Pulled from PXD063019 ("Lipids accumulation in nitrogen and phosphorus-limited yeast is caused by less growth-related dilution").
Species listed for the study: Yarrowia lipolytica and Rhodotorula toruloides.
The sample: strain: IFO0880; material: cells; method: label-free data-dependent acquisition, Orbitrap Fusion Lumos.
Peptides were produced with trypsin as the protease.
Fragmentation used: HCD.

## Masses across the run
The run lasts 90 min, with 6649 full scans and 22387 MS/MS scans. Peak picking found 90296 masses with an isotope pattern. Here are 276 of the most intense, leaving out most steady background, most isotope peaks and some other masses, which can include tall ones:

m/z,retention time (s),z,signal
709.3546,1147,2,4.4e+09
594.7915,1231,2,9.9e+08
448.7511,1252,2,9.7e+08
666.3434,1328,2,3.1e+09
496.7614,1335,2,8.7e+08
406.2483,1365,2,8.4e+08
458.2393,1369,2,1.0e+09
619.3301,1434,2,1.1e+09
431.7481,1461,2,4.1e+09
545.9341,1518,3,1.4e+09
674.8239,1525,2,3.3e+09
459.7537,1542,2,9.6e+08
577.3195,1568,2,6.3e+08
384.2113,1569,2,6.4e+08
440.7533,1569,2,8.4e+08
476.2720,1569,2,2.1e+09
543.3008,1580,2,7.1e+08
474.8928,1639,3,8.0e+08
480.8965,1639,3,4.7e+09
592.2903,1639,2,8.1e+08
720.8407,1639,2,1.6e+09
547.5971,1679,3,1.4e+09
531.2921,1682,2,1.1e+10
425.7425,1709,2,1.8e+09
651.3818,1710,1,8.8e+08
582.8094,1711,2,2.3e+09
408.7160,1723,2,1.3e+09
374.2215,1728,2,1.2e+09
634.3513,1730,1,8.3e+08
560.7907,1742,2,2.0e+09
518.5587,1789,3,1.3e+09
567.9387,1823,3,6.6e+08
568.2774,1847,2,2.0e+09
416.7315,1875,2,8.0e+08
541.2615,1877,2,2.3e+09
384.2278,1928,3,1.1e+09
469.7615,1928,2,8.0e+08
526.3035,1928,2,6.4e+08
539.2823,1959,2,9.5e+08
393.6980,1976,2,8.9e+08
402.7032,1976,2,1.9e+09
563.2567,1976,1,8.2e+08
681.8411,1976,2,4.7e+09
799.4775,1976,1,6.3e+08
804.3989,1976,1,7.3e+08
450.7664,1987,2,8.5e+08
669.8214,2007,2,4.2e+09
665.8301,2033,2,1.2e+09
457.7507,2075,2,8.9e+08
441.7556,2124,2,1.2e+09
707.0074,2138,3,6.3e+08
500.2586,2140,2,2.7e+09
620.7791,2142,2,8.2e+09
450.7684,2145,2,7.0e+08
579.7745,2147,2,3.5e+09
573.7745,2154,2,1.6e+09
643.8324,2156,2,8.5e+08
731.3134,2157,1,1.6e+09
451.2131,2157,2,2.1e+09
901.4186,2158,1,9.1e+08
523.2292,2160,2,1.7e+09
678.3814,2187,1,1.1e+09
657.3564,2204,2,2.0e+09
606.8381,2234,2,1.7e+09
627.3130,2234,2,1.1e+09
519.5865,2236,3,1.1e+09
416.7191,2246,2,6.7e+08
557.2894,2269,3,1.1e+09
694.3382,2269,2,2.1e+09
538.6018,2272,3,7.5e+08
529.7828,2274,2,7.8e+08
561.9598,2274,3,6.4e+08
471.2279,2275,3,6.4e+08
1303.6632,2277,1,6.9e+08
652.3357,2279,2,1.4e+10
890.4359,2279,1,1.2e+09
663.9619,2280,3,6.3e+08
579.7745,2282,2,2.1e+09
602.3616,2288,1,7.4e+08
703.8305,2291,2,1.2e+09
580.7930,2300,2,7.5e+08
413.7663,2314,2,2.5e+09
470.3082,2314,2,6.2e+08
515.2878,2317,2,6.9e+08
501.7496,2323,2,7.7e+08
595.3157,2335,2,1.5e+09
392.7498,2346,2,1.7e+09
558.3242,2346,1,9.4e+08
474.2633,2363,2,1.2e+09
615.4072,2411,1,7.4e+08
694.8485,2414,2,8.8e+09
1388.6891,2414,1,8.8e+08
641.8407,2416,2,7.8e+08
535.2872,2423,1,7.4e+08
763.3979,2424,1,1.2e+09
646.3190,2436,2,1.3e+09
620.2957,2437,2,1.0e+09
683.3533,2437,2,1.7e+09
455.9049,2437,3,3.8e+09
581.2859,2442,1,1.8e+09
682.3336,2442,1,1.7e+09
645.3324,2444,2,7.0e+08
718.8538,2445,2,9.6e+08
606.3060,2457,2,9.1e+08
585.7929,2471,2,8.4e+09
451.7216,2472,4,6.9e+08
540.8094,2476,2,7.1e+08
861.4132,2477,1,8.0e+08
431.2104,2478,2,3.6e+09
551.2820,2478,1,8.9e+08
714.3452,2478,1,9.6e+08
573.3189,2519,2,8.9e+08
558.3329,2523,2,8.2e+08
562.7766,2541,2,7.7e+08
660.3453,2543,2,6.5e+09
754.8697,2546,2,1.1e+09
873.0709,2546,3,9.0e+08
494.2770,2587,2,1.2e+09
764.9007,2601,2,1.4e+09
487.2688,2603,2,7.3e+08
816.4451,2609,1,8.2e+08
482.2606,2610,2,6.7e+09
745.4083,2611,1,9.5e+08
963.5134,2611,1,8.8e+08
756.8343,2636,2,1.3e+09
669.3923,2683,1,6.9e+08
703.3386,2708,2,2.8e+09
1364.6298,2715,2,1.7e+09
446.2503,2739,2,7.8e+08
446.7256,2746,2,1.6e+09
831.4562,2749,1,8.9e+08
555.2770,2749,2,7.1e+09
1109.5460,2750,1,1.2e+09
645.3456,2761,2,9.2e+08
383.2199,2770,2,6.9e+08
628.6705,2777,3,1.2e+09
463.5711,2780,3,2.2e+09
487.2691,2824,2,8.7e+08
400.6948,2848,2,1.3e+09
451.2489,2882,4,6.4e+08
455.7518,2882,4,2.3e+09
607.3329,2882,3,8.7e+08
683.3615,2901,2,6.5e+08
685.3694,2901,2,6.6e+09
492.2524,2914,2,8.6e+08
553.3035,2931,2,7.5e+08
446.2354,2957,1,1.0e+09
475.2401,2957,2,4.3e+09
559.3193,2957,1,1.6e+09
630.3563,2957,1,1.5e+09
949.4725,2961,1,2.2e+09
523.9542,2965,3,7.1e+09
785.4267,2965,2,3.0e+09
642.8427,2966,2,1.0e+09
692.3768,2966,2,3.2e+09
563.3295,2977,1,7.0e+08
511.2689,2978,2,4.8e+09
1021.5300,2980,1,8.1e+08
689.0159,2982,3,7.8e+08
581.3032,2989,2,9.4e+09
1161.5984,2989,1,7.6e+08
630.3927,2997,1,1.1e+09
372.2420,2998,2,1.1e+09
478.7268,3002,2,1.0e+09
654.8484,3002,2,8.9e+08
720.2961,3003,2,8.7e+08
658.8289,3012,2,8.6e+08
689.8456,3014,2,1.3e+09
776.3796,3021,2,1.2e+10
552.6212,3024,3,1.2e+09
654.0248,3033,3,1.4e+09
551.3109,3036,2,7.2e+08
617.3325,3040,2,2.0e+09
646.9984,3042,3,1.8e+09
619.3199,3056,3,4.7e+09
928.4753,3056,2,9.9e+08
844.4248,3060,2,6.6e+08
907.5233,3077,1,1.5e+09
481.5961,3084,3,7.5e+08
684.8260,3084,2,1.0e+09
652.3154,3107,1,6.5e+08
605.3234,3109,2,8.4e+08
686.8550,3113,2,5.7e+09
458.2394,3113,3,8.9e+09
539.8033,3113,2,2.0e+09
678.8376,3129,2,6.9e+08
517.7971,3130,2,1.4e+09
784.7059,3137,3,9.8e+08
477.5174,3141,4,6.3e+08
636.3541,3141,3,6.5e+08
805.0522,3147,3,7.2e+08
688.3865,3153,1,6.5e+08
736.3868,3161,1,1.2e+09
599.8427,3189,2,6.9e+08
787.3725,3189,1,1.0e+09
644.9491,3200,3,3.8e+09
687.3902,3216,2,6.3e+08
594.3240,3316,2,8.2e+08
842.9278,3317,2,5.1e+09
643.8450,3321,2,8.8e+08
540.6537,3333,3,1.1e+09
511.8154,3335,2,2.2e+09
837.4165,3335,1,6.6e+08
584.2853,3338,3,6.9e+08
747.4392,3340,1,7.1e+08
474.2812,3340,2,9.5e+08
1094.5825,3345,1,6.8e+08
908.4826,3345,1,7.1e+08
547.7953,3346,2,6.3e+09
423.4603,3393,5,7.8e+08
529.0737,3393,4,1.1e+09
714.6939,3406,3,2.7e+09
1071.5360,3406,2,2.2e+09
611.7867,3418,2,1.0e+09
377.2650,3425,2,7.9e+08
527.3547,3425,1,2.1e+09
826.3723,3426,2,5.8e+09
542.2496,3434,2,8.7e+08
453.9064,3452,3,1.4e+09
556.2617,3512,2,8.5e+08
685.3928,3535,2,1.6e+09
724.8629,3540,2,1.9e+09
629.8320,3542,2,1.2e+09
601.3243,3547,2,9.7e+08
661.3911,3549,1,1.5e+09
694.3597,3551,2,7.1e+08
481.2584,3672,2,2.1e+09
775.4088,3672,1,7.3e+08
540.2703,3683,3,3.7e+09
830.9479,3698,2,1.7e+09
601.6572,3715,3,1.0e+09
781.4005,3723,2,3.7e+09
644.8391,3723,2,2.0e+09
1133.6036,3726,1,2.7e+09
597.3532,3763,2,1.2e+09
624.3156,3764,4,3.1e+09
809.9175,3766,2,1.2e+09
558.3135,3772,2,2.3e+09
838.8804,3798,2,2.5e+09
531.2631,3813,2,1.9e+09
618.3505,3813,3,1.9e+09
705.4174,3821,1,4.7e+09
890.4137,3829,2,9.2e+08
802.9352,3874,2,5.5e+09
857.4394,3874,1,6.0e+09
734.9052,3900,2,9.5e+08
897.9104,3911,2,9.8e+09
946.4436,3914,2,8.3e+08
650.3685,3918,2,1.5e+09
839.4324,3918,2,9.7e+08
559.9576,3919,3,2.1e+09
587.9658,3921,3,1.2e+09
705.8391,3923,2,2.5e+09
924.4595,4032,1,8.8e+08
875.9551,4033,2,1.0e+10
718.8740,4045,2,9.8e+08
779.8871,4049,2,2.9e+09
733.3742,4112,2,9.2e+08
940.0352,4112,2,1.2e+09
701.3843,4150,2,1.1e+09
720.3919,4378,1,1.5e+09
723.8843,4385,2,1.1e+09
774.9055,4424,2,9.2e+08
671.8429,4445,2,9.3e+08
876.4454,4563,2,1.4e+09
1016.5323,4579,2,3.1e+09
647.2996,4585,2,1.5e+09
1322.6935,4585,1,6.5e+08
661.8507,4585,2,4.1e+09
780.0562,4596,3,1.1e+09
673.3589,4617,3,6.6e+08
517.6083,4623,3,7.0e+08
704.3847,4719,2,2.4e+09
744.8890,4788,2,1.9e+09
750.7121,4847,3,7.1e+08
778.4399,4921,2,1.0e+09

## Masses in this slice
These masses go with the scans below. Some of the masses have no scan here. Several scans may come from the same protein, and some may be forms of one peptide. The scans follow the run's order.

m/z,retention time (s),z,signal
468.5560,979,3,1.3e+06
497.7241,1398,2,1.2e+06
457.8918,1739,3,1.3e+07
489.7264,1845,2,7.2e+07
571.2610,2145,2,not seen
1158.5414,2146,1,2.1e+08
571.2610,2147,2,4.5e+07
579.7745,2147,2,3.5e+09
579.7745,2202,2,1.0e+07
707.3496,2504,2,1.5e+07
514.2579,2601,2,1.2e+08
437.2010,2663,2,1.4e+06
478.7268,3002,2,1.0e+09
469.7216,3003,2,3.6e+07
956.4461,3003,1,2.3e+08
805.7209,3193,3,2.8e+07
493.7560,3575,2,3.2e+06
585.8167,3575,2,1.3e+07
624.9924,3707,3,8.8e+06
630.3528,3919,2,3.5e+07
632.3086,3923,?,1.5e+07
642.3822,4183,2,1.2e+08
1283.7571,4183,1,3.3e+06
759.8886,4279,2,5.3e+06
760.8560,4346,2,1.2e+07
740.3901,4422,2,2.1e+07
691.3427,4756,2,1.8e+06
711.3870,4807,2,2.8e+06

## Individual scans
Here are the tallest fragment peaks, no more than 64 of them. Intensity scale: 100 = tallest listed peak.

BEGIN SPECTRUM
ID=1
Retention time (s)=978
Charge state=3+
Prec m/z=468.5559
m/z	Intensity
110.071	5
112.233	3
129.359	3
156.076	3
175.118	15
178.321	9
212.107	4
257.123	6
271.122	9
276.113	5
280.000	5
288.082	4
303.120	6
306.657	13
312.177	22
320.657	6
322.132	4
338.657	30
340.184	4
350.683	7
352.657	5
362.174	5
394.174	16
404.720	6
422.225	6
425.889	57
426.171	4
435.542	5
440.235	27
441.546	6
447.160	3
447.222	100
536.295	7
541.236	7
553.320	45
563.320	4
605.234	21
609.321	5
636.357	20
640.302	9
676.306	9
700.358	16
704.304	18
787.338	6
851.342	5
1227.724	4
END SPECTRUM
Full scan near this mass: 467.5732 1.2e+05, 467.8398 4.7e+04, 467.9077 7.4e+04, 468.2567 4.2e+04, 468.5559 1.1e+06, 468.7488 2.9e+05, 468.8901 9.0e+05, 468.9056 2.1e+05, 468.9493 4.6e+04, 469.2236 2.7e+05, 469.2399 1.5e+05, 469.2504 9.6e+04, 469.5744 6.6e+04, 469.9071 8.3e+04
Peptide candidates:
#1 GERDM(+15.99)VM(+15.99)LQHR (0.99)
Interpreted peaks: {"precursor-CH4SO+++": 447.222, "y4": 553.320, "y3": 440.235, "y2": 312.177, "b5": 605.234, "y5-CH4SO": 636.357, "b6": 704.304, "y5": 700.358, "y1": 175.118, "b6-CH4SO": 640.302, "a6": 676.306, "y5++": 350.683, "b5-CH4SO": 541.236, "y4-NH3": 536.295, "b7-CH4SO": 787.338, "b5++": 303.120, "y3-H2O": 422.225, "b7": 851.342, "b6++": 352.657, "immonium H": 110.071, "y3-NH3++": 212.107, "b7++": 426.171}

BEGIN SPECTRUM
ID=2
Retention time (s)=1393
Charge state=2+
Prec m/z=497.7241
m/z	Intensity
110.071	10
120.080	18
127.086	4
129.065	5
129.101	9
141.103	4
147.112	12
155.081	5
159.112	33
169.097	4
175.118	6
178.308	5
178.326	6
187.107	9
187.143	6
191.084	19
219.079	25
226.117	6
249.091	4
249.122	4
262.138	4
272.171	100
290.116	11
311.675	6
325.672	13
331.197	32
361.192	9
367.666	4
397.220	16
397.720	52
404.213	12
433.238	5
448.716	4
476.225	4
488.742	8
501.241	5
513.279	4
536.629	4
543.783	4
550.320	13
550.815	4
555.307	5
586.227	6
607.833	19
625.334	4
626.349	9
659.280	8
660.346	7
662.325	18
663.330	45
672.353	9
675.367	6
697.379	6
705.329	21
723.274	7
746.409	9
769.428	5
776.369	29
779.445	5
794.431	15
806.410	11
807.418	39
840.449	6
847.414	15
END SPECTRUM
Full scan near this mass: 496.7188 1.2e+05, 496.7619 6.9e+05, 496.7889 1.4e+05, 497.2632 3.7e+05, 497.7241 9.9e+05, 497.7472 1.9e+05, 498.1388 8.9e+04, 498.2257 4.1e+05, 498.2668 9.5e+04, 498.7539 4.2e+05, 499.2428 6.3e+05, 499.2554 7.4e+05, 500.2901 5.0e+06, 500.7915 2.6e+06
Peptide candidates:
#1 M(+15.99)AAGFNDPR (0.99)
Interpreted peaks: {"y2": 272.171, "y7": 776.369, "b2": 219.079, "y6": 705.329, "a2": 191.084, "immonium F": 120.080, "b3": 290.116, "b7-CH4SO": 659.280, "b7": 723.274, "y1": 175.118, "b3-CH4SO": 226.117, "y4": 501.241, "b2-CH4SO": 155.081}

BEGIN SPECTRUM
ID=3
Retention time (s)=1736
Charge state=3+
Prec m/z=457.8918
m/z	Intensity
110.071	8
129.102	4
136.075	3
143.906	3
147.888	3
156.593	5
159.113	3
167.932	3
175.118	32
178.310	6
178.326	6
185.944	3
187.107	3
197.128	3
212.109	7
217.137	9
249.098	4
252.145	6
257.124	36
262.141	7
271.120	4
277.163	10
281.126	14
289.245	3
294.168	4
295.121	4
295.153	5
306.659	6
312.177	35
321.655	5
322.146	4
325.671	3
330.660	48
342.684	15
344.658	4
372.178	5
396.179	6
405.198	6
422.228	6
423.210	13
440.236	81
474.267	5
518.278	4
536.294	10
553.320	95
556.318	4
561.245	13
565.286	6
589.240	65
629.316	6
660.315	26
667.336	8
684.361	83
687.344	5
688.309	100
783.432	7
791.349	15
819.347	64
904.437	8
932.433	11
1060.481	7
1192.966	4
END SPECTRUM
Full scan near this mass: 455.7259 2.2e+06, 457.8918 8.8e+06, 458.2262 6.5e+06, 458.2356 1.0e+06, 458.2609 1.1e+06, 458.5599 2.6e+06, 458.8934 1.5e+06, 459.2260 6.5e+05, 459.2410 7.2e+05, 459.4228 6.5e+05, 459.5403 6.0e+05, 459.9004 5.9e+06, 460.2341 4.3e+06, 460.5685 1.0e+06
Relative to scan 1, the neutral mass is about 31.99 Da lighter. Recurring here: that scan's y1, y2, y3 and y4. Shifted by that mass: that scan's b7 to 819.347.
Peptide candidates:
#1 GERDMVMLQHR (0.99)
Interpreted peaks: {"b6": 688.309, "y4": 553.320, "y5": 684.361, "y3": 440.236, "b5": 589.240, "b7": 819.347, "y2": 312.177, "y1": 175.118, "a6": 660.315, "a7": 791.349, "y5++": 342.684, "a5": 561.245, "y3-NH3": 423.210, "b8": 932.433, "y4-NH3": 536.294, "y4++": 277.163, "a8": 904.437, "y5-NH3": 667.336, "immonium H": 110.071, "y6": 783.432, "y3-NH3++": 212.109, "y3-H2O": 422.228, "y2-NH3": 295.153, "y2++": 156.593, "y2-H2O": 294.168, "b5++": 295.121, "b6++": 344.658}

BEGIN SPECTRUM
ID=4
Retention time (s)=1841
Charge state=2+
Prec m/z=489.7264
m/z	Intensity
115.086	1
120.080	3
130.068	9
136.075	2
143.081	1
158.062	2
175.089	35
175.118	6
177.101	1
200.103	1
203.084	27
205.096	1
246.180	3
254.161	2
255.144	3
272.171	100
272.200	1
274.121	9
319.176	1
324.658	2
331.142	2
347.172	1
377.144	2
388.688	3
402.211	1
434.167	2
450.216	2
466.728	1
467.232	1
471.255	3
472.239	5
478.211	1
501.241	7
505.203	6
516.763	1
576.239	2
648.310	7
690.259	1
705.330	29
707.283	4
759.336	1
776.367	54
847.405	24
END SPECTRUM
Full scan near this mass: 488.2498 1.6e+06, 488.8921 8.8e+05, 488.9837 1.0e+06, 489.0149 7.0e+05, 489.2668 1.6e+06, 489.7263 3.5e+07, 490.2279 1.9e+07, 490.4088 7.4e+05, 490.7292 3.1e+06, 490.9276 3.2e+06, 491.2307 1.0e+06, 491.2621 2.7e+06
Against scan 2, the neutral mass is about 16.00 Da lighter. The peaks in common include that scan's y1, y2, y4, y6 and y7. Moved by the same mass: scan 2's b2 to 203.084, b3 to 274.121, b7 to 707.283.
Peptide candidates:
#1 MAAGFNDPR (0.99)
Interpreted peaks: {"y2": 272.171, "y7": 776.367, "a2": 175.089, "y6": 705.330, "b2": 203.084, "y8": 847.405, "b3": 274.121, "y5": 648.310, "y4": 501.241, "y1": 175.118, "b7": 707.283, "immonium F": 120.080, "y2-NH3": 255.144, "y7++": 388.688, "int. GFND": 434.167, "a5": 450.216, "b4": 331.142, "y5++": 324.658, "y2-H2O": 254.161, "int. FND": 377.144, "int. AAG": 200.103, "int. AA-CO": 115.086, "b7-NH3": 690.259, "y7-NH3": 759.336, "int. GF": 205.096, "int. AAGF": 347.172, "int. AA": 143.081, "int. GF-CO": 177.101, "b5": 478.211}

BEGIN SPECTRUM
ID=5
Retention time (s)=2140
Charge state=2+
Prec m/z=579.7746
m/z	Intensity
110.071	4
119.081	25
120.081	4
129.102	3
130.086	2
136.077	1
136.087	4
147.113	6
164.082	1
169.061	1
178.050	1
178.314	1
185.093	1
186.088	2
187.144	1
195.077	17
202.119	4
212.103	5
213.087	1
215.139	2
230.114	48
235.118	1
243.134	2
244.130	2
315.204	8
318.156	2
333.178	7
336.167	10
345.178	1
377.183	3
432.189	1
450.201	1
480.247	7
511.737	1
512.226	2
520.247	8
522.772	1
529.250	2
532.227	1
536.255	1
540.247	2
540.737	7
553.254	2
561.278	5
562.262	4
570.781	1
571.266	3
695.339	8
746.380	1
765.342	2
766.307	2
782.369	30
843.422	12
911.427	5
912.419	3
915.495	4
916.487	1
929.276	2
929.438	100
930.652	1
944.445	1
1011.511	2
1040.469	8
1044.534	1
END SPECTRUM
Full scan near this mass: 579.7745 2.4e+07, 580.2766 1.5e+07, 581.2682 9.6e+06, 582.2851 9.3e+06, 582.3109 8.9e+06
Peptide candidates:
#1 TQFSNTFGEK (0.99)
Interpreted peaks: {"y8": 929.438, "b2": 230.114, "y7": 782.369, "y9-H2O++": 520.247, "y9-NH3": 1040.469, "y6": 695.339, "y3": 333.178, "y4": 480.247, "y1": 147.113, "b2-H2O": 212.103, "y8-H2O": 911.427, "a2": 202.119, "immonium F": 120.081, "b3": 377.183, "precursor-NH3++": 571.266, "y8-NH3": 912.419, "y1-H2O": 129.102, "y1-NH3": 130.086, "y7-NH3": 765.342, "y9++": 529.250, "b2-NH3": 213.087, "int. FSNT": 450.201}

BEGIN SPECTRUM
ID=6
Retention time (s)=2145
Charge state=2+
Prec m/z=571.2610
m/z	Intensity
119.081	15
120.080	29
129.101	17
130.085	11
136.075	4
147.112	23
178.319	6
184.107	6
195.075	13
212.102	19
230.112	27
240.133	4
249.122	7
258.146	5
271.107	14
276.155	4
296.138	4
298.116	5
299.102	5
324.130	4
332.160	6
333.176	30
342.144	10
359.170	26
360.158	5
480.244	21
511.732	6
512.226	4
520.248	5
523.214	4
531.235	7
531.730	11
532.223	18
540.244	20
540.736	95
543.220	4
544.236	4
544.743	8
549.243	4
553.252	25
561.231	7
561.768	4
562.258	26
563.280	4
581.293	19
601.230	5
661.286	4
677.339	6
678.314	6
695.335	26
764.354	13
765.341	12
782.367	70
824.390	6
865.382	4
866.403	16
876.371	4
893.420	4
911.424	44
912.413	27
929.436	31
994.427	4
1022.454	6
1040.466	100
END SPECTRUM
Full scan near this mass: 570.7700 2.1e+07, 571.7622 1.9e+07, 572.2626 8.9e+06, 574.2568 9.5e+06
Against scan 5, the neutral mass is about 17.03 Da lighter. Shared peaks include that scan's y1, y3, y4, y6, y7 and y8. Shifted by that mass: that scan's b3 to 360.158.
Peptide candidates:
#1 TQ(-17.03)FSNTFGEK (0.60)
#2 other (0.40)
Interpreted peaks: {"y9": 1040.466, "y7": 782.367, "y8-H2O": 911.424, "y8": 929.436, "y3": 333.176, "immonium F": 120.080, "y8-NH3": 912.413, "precursor-H2O++": 562.258, "y6": 695.335, "y1": 147.112, "y4": 480.244, "y5": 581.293, "y1-H2O": 129.101, "y7-H2O": 764.354, "b2-H2O": 195.075, "y7-NH3": 765.341, "y1-NH3": 130.085, "b3-H2O": 342.144, "b5": 561.231, "int. TF": 249.122, "y9-H2O": 1022.454, "y6-NH3": 678.314, "a3": 332.160, "y9-H2O++": 511.732, "b3": 360.158, "y2-H2O": 258.146, "y2": 276.155, "y9-NH3++": 512.226, "y5-H2O": 563.280, "b5-H2O": 543.220}

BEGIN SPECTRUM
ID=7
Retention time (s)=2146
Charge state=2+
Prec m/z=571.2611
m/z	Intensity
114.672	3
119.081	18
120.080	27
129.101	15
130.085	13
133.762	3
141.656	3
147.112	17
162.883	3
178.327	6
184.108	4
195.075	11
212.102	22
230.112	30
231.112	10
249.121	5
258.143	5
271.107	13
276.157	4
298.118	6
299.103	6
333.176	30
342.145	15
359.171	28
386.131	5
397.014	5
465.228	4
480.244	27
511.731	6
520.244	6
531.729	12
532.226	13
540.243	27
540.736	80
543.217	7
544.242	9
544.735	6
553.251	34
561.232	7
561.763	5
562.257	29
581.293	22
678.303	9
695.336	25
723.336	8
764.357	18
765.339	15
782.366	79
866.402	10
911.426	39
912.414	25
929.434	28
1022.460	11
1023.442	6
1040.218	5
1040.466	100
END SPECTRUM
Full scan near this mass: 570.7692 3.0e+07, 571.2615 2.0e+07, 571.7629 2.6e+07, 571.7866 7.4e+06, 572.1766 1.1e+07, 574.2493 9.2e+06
Peptide candidates: none found

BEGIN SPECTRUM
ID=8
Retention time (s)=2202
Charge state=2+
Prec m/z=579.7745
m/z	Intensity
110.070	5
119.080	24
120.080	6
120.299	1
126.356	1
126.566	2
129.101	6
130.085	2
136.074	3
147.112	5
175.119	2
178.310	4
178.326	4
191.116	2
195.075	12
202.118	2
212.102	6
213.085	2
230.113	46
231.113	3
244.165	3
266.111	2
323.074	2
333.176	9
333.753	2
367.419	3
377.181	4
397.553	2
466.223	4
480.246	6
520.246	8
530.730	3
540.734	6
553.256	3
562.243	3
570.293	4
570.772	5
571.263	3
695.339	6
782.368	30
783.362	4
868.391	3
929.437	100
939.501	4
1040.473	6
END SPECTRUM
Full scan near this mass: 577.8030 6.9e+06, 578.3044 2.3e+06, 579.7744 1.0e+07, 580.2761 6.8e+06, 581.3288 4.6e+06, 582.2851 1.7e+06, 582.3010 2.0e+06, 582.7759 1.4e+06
The same precursor as scan 5. The peaks in common include scan 5's b2, b3, y1, y3, y4, y6, y7 and y8.
Peptide candidates:
#1 TQFSNTFGEK (0.99)
Interpreted peaks: {"y8": 929.437, "b2": 230.113, "y7": 782.368, "y3": 333.176, "y9-H2O++": 520.246, "y1-H2O": 129.101, "y9-NH3": 1040.473, "y4": 480.246, "immonium F": 120.080, "y6": 695.339, "b2-H2O": 212.102, "y1": 147.112, "precursor-H2O++": 570.772, "b3": 377.181, "precursor-NH3++": 571.263, "b2 13C": 231.113, "a2": 202.118, "y1-NH3": 130.085, "b2-NH3": 213.085}

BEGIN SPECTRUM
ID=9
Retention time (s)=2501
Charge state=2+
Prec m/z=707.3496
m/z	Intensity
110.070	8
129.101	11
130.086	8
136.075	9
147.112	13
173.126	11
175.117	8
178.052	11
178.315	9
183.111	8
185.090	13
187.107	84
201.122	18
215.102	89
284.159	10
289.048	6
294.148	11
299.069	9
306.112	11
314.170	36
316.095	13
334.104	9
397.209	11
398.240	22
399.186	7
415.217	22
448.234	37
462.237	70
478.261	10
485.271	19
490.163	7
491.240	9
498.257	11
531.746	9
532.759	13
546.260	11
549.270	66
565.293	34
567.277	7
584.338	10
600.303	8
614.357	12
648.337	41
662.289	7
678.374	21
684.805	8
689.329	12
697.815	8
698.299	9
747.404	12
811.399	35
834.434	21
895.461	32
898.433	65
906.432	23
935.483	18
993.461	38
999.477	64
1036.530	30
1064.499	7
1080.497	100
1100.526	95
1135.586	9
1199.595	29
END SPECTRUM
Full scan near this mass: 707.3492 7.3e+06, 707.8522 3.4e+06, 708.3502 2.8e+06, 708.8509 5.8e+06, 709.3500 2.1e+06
Peptide candidates:
#1 DVVTTSYVSPAM(+15.99)K (0.99)
Interpreted peaks: {"y10": 1100.526, "b2": 215.102, "a2": 187.107, "y4": 462.237, "y5": 549.270, "y8": 898.433, "y9": 999.477, "y6": 648.337, "b3": 314.170, "y7": 811.399, "y10-CH4SO": 1036.530, "y11": 1199.595, "b4": 415.217, "y4-CH4SO": 398.240, "y8-CH4SO": 834.434, "y5-CH4SO": 485.271, "y9-CH4SO": 935.483, "int. VT": 201.122, "y1": 147.112, "int. SP": 185.090, "y7-CH4SO": 747.404, "b4-H2O": 397.209, "y1-H2O": 129.101, "y2": 294.148, "int. VT-CO": 173.126, "b5-H2O": 498.257, "int. VSP": 284.159, "y6-CH4SO": 584.338, "immonium Y": 136.075, "y9-H2O++": 491.240, "y11++": 600.303, "int. VT-H2O": 183.111, "y1-NH3": 130.086}

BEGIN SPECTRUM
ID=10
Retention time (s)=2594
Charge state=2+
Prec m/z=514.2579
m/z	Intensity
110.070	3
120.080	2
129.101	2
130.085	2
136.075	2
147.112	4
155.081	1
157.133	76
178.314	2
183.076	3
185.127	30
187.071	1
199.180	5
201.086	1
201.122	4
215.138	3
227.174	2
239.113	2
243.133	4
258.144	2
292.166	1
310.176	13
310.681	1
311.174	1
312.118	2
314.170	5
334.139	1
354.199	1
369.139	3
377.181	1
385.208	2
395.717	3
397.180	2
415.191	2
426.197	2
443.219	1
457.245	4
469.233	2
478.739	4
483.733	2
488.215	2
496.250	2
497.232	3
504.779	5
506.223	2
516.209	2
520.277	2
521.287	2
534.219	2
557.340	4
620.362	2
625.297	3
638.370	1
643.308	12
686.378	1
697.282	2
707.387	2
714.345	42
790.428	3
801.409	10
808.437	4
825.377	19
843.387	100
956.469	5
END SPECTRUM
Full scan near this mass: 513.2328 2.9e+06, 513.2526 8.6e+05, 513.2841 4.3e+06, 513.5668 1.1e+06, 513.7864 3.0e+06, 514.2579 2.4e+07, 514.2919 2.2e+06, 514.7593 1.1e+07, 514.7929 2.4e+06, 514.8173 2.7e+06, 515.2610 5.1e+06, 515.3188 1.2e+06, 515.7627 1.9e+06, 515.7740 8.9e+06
Peptide candidates:
#1 ALEAEGFYK (0.99)
Interpreted peaks: {"y7": 843.387, "a2": 157.133, "y6": 714.345, "b2": 185.127, "y7-H2O": 825.377, "y2": 310.176, "y5": 643.308, "b3": 314.170, "y8": 956.469, "y8++": 478.739, "int. LE": 243.133, "y1": 147.112, "y3": 457.245, "int. LE-CO": 215.138, "y5-H2O": 625.297, "int. EA-H2O": 183.076, "immonium Y": 136.075, "y1-NH3": 130.085, "y1-H2O": 129.101, "immonium F": 120.080, "b4": 385.208, "int. EA": 201.086, "int. EGF": 334.139, "y2-H2O": 292.166, "int. EG": 187.071}

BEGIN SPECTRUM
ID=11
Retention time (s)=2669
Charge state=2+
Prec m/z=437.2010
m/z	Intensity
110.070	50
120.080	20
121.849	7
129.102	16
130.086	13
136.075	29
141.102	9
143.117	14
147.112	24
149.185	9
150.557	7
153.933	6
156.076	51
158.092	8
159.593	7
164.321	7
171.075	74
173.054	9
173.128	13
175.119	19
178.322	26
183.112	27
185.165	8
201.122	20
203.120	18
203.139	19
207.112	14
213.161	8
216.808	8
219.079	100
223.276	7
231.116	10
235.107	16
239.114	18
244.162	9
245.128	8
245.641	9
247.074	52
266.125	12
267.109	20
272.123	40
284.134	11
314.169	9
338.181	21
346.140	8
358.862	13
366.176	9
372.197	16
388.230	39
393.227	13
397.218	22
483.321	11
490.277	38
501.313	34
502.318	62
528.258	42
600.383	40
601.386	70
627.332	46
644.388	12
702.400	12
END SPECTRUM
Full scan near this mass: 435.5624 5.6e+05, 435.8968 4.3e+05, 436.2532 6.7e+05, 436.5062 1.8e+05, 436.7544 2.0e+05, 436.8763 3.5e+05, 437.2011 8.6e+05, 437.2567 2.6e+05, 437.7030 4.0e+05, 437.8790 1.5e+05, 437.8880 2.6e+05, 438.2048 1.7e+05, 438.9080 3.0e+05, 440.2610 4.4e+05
Peptide candidates:
#1 DMVMLQH (0.98)
Interpreted peaks: {"a2": 219.079, "b2": 247.074, "y1": 156.076, "immonium H": 110.070, "y5": 627.332, "y4": 528.258, "y3": 397.218, "y2-NH3": 267.109, "y2-H2O": 266.125, "y2": 284.134, "y5++": 314.169, "b3": 346.140}

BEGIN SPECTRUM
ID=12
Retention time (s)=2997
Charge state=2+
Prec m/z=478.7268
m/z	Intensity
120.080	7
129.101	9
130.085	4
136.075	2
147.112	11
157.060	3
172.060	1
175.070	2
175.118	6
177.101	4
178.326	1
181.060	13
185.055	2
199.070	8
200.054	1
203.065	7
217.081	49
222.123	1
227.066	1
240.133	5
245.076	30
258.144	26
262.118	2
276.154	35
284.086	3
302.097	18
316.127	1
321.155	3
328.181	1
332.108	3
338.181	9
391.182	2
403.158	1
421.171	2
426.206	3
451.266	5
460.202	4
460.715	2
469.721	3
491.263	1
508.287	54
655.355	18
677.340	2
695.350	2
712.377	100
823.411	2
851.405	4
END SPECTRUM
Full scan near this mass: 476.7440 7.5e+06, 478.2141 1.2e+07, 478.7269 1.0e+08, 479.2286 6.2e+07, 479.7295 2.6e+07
Peptide candidates:
#1 DEGFGLYR (0.99)
Interpreted peaks: {"y6": 712.377, "y4": 508.287, "a2": 217.081, "b2": 245.076, "b3": 302.097, "y5": 655.355, "y2": 338.181, "immonium F": 120.080, "y1": 175.118, "y3": 451.266, "y2-NH3": 321.155, "b3-H2O": 284.086, "precursor-H2O++": 469.721, "y7-H2O": 823.411, "y6-NH3": 695.350, "immonium Y": 136.075, "int. GFG": 262.118, "y4-NH3": 491.263, "y5++": 328.181, "b2-H2O": 227.066}

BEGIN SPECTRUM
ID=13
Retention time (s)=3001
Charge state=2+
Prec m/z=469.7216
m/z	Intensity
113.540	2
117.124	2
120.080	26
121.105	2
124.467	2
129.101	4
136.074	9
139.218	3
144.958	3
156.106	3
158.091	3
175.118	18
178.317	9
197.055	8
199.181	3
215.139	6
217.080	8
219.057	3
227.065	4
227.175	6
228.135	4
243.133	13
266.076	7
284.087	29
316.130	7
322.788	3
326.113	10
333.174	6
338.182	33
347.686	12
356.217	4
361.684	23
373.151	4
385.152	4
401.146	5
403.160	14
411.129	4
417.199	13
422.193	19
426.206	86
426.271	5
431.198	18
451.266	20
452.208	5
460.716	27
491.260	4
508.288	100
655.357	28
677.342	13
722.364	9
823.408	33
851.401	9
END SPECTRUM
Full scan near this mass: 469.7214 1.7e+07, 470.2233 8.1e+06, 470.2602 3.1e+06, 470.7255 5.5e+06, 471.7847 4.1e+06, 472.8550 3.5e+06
Relative to scan 12, the neutral mass is about 18.01 Da lighter. Shared peaks include that scan's y1, y2, y3, y4 and y5. Shifted by that mass: scan 12's b2 to 227.065, b3 to 284.087.
Peptide candidates:
#1 DE(-18.01)GFGLYR (0.55)
#2 D(-18.01)EGFGLYR (0.35)
Positional isomers that this scan does not fully resolve.
Interpreted peaks (first sequence): {"y4": 508.288, "y2": 338.182, "y7": 823.408, "b3": 284.087, "y5": 655.357, "precursor-H2O++": 460.716, "immonium F": 120.080, "y3": 451.266, "y1": 175.118, "immonium Y": 136.074, "b3-H2O": 266.076, "int. E(-18.01)GF": 316.130, "b2": 227.065, "int. E(-18.01)GFG": 373.151, "y4-NH3": 491.260, "y1-NH3": 158.091}

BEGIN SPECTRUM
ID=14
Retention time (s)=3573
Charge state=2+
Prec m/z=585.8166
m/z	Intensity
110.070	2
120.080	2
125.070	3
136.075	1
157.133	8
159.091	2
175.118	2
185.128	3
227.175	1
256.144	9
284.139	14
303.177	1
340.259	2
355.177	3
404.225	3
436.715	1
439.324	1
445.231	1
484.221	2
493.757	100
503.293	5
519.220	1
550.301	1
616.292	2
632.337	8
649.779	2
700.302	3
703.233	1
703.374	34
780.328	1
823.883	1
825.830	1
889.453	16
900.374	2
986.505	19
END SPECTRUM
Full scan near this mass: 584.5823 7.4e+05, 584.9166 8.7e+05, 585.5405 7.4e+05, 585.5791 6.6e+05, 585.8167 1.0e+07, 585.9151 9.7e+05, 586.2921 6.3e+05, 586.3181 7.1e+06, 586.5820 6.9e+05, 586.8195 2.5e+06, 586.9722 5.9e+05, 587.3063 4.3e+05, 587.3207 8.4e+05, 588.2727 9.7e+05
Peptide candidates:
#1 ALPWAEVTQR (0.99)
Interpreted peaks: {"y8++": 493.757, "y6": 703.374, "y8": 986.505, "y7": 889.453, "int. PW": 284.139, "int. PW-CO": 256.144, "y5": 632.337, "a2": 157.133, "y4": 503.293, "int. PWA": 355.177, "b2": 185.128, "y3": 404.225, "int. PWAE": 484.221, "y1": 175.118, "immonium W": 159.091, "y2": 303.177, "y7++": 445.231, "y7-NH3++": 436.715, "y9++": 550.301}

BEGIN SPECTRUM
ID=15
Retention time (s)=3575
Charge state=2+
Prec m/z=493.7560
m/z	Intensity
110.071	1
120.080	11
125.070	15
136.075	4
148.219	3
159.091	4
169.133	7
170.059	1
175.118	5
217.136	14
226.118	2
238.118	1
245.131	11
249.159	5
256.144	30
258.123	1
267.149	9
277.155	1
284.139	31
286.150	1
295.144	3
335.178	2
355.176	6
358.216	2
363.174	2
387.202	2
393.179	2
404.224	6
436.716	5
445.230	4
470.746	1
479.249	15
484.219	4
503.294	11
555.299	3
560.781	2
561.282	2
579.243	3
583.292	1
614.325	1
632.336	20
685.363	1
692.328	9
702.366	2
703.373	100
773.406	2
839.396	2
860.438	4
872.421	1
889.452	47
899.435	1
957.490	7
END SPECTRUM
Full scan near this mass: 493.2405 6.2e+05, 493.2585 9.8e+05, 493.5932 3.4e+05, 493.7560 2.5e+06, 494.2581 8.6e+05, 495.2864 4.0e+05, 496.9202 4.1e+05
Relative to scan 14, the neutral mass is about 184.12 Da lighter. The two peak together, so the shorter may have broken off the longer in the ion source. The peaks in common include scan 14's y1, y3, y4, y5, y6, y7 and y7++.
Peptide candidates:
#1 PWAEVTQR (0.99)
Interpreted peaks: {"y6": 703.373, "y7": 889.452, "b2": 284.139, "a2": 256.144, "y5": 632.336, "y4": 503.294, "b3": 355.176, "y3": 404.224, "y1": 175.118, "y7-NH3++": 436.716, "immonium W": 159.091, "b4": 484.219, "y7++": 445.230, "y3-NH3": 387.202, "int. WA": 258.123, "y6-H2O": 685.363, "y5-H2O": 614.325, "y2-NH3": 286.150, "y7-NH3": 872.421, "b5": 583.292}

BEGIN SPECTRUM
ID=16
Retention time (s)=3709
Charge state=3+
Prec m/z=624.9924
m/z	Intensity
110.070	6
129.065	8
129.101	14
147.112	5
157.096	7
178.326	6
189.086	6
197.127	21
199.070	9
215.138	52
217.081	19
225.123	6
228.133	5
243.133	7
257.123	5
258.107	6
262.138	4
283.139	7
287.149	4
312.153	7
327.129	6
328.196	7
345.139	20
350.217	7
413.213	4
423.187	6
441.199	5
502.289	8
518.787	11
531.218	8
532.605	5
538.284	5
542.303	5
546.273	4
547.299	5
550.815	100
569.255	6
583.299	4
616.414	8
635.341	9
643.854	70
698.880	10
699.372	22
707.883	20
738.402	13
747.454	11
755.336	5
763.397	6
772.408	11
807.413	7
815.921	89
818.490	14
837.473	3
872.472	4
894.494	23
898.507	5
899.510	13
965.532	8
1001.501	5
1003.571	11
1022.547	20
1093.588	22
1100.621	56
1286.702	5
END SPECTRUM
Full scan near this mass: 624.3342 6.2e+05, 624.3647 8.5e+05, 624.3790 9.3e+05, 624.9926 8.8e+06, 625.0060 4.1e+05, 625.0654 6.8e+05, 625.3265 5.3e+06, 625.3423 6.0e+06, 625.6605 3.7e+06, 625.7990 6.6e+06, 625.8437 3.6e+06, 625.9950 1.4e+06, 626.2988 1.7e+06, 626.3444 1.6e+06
Peptide candidates:
#1 EISEQWPGQAMTLRVK (0.99)
Interpreted peaks: {"y10++": 550.815, "y14++": 815.921, "y11++": 643.854, "y10": 1100.621, "a2": 215.138, "y12-NH3++": 699.372, "y12++": 707.883, "int. SEQ": 345.139, "int. SE": 217.081, "y1-H2O": 129.101, "y7": 818.490, "y9": 1003.571, "y6": 747.454, "y13++": 772.408, "y12-H2O++": 698.880, "int. SE-H2O": 199.070, "y11-NH3++": 635.341, "y5": 616.414, "int. SEQW": 531.218, "y9++": 502.289, "b2": 243.133, "b3-H2O": 312.153, "y14-NH3++": 807.413, "int. PGQ": 283.139, "b2-H2O": 225.123, "int. SEQ-H2O": 327.129, "int. EQ": 258.107, "b5-H2O": 569.255, "int. SE-CO": 189.086, "y13-H2O++": 763.397, "b4-H2O": 441.199, "y1": 147.112, "y11": 1286.702, "y10-NH3++": 542.303, "b6-H2O": 755.336, "int. GQA": 257.123}

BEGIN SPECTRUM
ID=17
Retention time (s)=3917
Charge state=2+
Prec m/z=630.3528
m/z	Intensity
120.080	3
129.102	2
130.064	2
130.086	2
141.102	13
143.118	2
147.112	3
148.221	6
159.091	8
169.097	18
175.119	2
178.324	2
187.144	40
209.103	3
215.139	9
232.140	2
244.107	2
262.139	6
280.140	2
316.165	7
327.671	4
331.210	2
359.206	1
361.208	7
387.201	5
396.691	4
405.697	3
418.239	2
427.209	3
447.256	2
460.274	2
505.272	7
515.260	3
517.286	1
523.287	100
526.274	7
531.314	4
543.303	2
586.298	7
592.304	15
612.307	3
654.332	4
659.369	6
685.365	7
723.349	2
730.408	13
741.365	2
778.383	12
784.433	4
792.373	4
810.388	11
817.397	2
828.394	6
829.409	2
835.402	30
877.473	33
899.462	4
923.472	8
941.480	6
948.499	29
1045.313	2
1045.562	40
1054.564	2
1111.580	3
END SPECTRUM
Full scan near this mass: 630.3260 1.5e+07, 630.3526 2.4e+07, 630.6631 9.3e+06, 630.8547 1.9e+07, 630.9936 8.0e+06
Peptide candidates:
#1 TLPAFAQAVVDK (0.99)
Interpreted peaks: {"y10++": 523.287, "a2": 187.144, "y10": 1045.562, "y8": 877.473, "int. PA": 169.097, "y7": 730.408, "int. PA-CO": 141.102, "b2": 215.139, "int. PAF": 316.165, "int. PAFAQA": 586.298, "y3": 361.208, "y6": 659.369, "y2": 262.139, "int. PAFA": 387.201, "y5": 531.314, "y1": 147.112, "int. PAFAQ": 515.260, "immonium F": 120.080, "y1-NH3": 130.086, "y4": 460.274, "y1-H2O": 129.102}

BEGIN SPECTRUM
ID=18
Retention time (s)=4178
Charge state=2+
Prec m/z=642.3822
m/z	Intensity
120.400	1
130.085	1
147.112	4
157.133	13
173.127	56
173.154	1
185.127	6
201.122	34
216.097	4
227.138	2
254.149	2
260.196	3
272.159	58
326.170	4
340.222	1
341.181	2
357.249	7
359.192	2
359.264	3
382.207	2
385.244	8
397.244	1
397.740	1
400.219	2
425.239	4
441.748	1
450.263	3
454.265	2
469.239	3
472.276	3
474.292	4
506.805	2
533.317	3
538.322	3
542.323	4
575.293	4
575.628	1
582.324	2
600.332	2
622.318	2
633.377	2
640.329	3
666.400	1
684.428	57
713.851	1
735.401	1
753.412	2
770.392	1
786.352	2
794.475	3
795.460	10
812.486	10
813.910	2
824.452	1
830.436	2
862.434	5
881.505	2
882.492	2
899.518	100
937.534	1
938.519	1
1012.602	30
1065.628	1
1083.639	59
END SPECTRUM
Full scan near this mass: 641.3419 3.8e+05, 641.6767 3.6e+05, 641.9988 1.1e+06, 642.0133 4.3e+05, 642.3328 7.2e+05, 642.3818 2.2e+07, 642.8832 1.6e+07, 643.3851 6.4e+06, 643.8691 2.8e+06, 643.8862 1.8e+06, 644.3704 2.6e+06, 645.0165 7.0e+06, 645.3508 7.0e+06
Peptide candidates:
#1 SIAISQPLDVIK (0.99)
Interpreted peaks: {"y8": 899.518, "y10": 1083.639, "b3": 272.159, "y6": 684.428, "a2": 173.127, "b2": 201.122, "y9": 1012.602, "int. IA-CO": 157.133, "y7-NH3": 795.460, "y7": 812.486, "b4": 385.244, "a4": 357.249, "int. IA": 185.127, "int. SQ": 216.097, "int. PLDV": 425.239, "y4": 474.292, "y1": 147.112, "y10++": 542.323, "int. PLD": 326.170, "y2": 260.196, "int. PLDVI": 538.322, "y7-H2O": 794.475, "y3": 359.264, "b5": 472.276, "y8++": 450.263, "y10-H2O++": 533.317, "y8-NH3": 882.492, "y9++": 506.805, "b3-H2O": 254.149, "y8-H2O": 881.505, "precursor-H2O++": 633.377, "b6-H2O": 582.324, "int. AISQ": 400.219, "b5-H2O": 454.265, "b6": 600.332, "y10-H2O": 1065.628, "y7-H2O++": 397.740, "y8-NH3++": 441.748, "y1-NH3": 130.085}

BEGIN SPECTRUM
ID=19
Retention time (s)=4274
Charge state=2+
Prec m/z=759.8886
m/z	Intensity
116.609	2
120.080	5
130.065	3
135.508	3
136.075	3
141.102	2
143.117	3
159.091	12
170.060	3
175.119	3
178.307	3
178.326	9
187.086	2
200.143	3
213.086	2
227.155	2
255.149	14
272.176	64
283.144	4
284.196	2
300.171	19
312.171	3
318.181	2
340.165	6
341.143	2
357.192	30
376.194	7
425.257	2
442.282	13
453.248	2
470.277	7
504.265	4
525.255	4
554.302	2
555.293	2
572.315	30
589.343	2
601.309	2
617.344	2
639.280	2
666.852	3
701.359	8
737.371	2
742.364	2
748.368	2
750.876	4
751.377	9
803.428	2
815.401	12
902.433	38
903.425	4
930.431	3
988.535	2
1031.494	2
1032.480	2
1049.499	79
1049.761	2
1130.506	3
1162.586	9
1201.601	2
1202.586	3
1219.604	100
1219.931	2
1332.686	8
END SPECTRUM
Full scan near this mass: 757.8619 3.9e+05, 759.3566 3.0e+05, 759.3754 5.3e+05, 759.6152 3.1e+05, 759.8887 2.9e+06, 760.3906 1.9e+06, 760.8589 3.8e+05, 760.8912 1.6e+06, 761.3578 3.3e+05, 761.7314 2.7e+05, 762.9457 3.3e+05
Peptide candidates:
#1 WIGIFSNEPVSNR (0.99)
Interpreted peaks: {"y11": 1219.604, "y9": 1049.499, "a2": 272.176, "y8": 902.433, "y5": 572.315, "b3": 357.192, "b2": 300.171, "a4": 442.282, "y7": 815.401, "immonium W": 159.091, "precursor-NH3++": 751.377, "y10": 1162.586, "y6": 701.359, "y12": 1332.686, "b4": 470.277, "y3": 376.194, "immonium F": 120.080, "y9++": 525.255, "b8-NH3": 930.431, "y1": 175.119, "y11-NH3": 1202.586, "y12++": 666.852, "b5": 617.344, "y9-NH3": 1032.480, "y11-H2O": 1201.601, "y9-H2O": 1031.494, "int. IGI": 284.196, "int. GIF": 318.181, "y5-H2O": 554.302, "y5-NH3": 555.293, "int. NEP": 341.143}

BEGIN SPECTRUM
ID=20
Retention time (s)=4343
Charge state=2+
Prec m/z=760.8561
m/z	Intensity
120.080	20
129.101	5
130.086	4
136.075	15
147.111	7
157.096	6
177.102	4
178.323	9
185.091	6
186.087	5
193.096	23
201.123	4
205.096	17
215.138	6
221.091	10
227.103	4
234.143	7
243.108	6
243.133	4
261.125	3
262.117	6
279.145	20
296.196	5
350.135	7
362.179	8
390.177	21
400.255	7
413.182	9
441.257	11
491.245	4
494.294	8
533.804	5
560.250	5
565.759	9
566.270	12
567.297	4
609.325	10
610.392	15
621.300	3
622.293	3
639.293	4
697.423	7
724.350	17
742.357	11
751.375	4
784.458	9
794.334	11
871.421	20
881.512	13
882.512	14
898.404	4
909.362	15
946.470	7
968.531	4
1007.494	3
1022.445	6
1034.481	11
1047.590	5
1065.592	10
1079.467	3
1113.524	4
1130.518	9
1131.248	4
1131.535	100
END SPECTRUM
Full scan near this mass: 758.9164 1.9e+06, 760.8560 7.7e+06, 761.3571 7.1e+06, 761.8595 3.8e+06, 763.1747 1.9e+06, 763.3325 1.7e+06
Peptide candidates:
#1 FGGQPYFN(+0.98)DFLSK (0.99)
Interpreted peaks: {"y9": 1131.535, "b4": 390.177, "immonium F": 120.080, "y7": 871.421, "y6": 724.350, "b2": 205.096, "immonium Y": 136.075, "y9++": 566.270, "y8": 1034.481, "y5": 609.325, "y4": 494.294, "a4": 362.179, "y2": 234.143, "y1": 147.111, "int. GGQ": 243.108, "b3": 262.117, "int. GQ": 186.087, "y1-H2O": 129.101, "a2": 177.102, "int. LS": 201.123, "y1-NH3": 130.086, "y9-H2O": 1113.524, "y10-H2O++": 621.300, "int. PY": 261.125}

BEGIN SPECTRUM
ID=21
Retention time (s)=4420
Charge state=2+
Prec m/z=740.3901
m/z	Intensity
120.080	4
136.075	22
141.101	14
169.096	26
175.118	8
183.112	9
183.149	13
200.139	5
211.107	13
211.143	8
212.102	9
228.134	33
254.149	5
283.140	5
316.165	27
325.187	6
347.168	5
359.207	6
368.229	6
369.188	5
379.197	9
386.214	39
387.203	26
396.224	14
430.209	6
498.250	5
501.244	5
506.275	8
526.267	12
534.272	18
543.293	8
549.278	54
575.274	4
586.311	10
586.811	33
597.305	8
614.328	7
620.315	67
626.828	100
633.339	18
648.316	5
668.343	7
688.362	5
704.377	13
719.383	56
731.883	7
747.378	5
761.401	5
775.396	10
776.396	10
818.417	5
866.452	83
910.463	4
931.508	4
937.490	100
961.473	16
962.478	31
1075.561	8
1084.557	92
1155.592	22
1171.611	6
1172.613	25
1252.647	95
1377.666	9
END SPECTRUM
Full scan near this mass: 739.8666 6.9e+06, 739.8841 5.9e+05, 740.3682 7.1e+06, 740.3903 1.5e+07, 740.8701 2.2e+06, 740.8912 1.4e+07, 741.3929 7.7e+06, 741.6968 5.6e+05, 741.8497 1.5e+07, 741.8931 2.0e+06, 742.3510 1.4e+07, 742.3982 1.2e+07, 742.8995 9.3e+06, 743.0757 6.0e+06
Peptide candidates:
#1 INPAFAFVAYPNR (0.99)
Interpreted peaks: {"y11++": 626.828, "y8": 937.490, "y11": 1252.647, "y9": 1084.557, "y7": 866.452, "y5": 620.315, "y6": 719.383, "y4": 549.278, "y3": 386.214, "b2": 228.134, "int. PAF": 316.165, "int. PA": 169.096, "int. PAFA": 387.203, "y10": 1155.592, "immonium Y": 136.075, "y9-NH3++": 534.272, "int. PAFAFV": 633.339, "int. PA-CO": 141.101, "b4": 396.224, "b2-NH3": 211.107, "b5-NH3": 526.267, "int. NP": 212.102, "b4-NH3": 379.197, "b5": 543.293, "b6-NH3": 597.305, "y1": 175.118, "precursor-NH3++": 731.883, "b6": 614.328, "b3": 325.187, "a4": 368.229, "int. NPAF": 430.209, "b7": 761.401, "int. NPA": 283.140, "y3-NH3": 369.188, "a2": 200.139, "immonium F": 120.080, "b9": 931.508}

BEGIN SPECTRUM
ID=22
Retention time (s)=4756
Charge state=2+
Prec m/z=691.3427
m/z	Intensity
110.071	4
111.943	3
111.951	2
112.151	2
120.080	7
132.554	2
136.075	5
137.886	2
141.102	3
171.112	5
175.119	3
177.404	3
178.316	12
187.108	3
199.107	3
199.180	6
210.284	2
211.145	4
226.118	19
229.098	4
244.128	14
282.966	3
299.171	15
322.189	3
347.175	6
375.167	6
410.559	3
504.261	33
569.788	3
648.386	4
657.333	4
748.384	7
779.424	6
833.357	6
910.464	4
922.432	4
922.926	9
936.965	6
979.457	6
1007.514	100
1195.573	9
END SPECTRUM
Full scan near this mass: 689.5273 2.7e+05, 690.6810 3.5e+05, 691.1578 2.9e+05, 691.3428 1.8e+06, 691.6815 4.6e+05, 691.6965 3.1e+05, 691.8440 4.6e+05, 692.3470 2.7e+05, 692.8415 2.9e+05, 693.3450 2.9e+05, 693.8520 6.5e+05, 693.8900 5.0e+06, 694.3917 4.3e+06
Peptide candidates:
#1 VSGMPMMQVVFR (0.99)
Interpreted peaks: {"y8": 1007.514, "y8++": 504.261, "b3-H2O": 226.118, "b3": 244.128, "y10": 1195.573, "immonium F": 120.080, "y6": 779.424, "a4": 347.175, "b4": 375.167, "y5": 648.386, "y7": 910.464, "int. MP": 229.098, "y9++": 569.788, "y2": 322.189, "b2": 187.108, "y1": 175.119}

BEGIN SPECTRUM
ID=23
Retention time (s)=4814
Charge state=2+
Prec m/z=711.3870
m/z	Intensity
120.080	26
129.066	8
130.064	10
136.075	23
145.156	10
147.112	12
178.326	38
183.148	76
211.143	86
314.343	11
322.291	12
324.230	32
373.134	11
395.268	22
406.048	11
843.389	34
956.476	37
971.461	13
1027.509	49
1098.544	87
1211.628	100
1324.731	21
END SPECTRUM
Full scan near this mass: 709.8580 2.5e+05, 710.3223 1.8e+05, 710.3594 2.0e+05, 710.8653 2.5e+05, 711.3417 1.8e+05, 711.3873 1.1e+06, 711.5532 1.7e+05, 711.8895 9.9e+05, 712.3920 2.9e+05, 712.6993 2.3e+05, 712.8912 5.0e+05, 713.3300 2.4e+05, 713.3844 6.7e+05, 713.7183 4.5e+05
Against scan 10, the neutral mass is about 394.26 Da heavier. Recurring here: scan 10's y1, y7 and y8.
Peptide candidates:
#1 PLLAALEAEGFYK (0.99)
Interpreted peaks: {"y11": 1211.628, "y10": 1098.544, "b2": 211.143, "a2": 183.148, "y9": 1027.509, "y8": 956.476, "y7": 843.389, "b3": 324.230, "immonium F": 120.080, "immonium Y": 136.075, "b4": 395.268, "y12": 1324.731, "y1": 147.112}

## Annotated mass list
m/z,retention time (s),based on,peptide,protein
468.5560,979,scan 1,GERDM(+15.99)VM(+15.99)LQHR,"Saccharopine dehydrogenase [NADP(+), L-glutamate-forming] (A0A2T0A4G7)"
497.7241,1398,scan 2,M(+15.99)AAGFNDPR,"Saccharopine dehydrogenase [NADP(+), L-glutamate-forming] (A0A2T0A4G7)"
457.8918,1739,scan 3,GERDMVMLQHR,"Saccharopine dehydrogenase [NADP(+), L-glutamate-forming] (A0A2T0A4G7)"
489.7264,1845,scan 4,MAAGFNDPR,"Saccharopine dehydrogenase [NADP(+), L-glutamate-forming] (A0A2T0A4G7)"
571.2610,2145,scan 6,TQ(-17.03)FSNTFGEK (uncertain),"Putative GGC1-protein of the mitochondrial carrier family (A0A061BIG1), if the peptide is right"
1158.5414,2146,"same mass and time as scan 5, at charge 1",TQFSNTFGEK,Putative GGC1-protein of the mitochondrial carrier family (A0A061BIG1)
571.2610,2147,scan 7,unassigned,-
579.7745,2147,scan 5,TQFSNTFGEK,Putative GGC1-protein of the mitochondrial carrier family (A0A061BIG1)
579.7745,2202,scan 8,TQFSNTFGEK,Putative GGC1-protein of the mitochondrial carrier family (A0A061BIG1)
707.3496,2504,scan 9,DVVTTSYVSPAM(+15.99)K,"Saccharopine dehydrogenase [NADP(+), L-glutamate-forming] (A0A2T0A4G7)"
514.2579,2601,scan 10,ALEAEGFYK,"Saccharopine dehydrogenase [NADP(+), L-glutamate-forming] (A0A2T0A4G7)"
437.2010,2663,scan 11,DMVMLQH,"Saccharopine dehydrogenase [NADP(+), L-glutamate-forming] (A0A2T0A4G7)"
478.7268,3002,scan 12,DEGFGLYR,Putative GGC1-protein of the mitochondrial carrier family (A0A061BIG1)
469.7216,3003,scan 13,DE(-18.01)GFGLYR (site uncertain),Putative GGC1-protein of the mitochondrial carrier family (A0A061BIG1)
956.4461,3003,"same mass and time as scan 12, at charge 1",DEGFGLYR,Putative GGC1-protein of the mitochondrial carrier family (A0A061BIG1)
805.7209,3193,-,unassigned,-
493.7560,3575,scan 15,PWAEVTQR,"Saccharopine dehydrogenase [NADP(+), L-glutamate-forming] (A0A2T0A4G7)"
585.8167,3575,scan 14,ALPWAEVTQR,"Saccharopine dehydrogenase [NADP(+), L-glutamate-forming] (A0A2T0A4G7)"
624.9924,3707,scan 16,EISEQWPGQAMTLRVK,"Saccharopine dehydrogenase [NADP(+), L-glutamate-forming] (A0A2T0A4G7)"
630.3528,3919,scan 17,TLPAFAQAVVDK,"Saccharopine dehydrogenase [NADP(+), L-glutamate-forming] (A0A2T0A4G7)"
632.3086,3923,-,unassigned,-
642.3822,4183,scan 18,SIAISQPLDVIK,Putative GGC1-protein of the mitochondrial carrier family (A0A061BIG1)
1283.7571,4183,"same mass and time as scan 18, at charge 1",SIAISQPLDVIK,Putative GGC1-protein of the mitochondrial carrier family (A0A061BIG1)
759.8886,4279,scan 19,WIGIFSNEPVSNR,"Saccharopine dehydrogenase [NADP(+), L-glutamate-forming] (A0A2T0A4G7)"
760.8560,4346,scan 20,FGGQPYFN(+0.98)DFLSK,Putative GGC1-protein of the mitochondrial carrier family (A0A061BIG1)
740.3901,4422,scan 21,INPAFAFVAYPNR,"Saccharopine dehydrogenase [NADP(+), L-glutamate-forming] (A0A2T0A4G7)"
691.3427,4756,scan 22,VSGMPMMQVVFR,Putative GGC1-protein of the mitochondrial carrier family (A0A061BIG1)
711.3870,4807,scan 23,PLLAALEAEGFYK,"Saccharopine dehydrogenase [NADP(+), L-glutamate-forming] (A0A2T0A4G7)"

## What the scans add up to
- Scans 1, 2, 3, 4, 9, 10, 11, 14, 15, 16, 17, 19, 21 and 23: 12 peptides of Saccharopine dehydrogenase [NADP(+), L-glutamate-forming] (AAT19DRAFT_16833, A0A2T0A4G7). These scans cover residues 17-32, 134-142, 276-287, 392-404, 510-522, 576-585, 622-634, 654-664 and 732-744 of its 750 residues.
- Scans 5, 8, 12, 13, 18, 20 and 22: 5 peptides of Putative GGC1-protein of the mitochondrial carrier family (AAT19DRAFT_13757, A0A061BIG1). These scans cover residues 45-56, 89-101, 105-114, 163-170 and 222-233 of its 296 residues. Scan 6 may belong here too.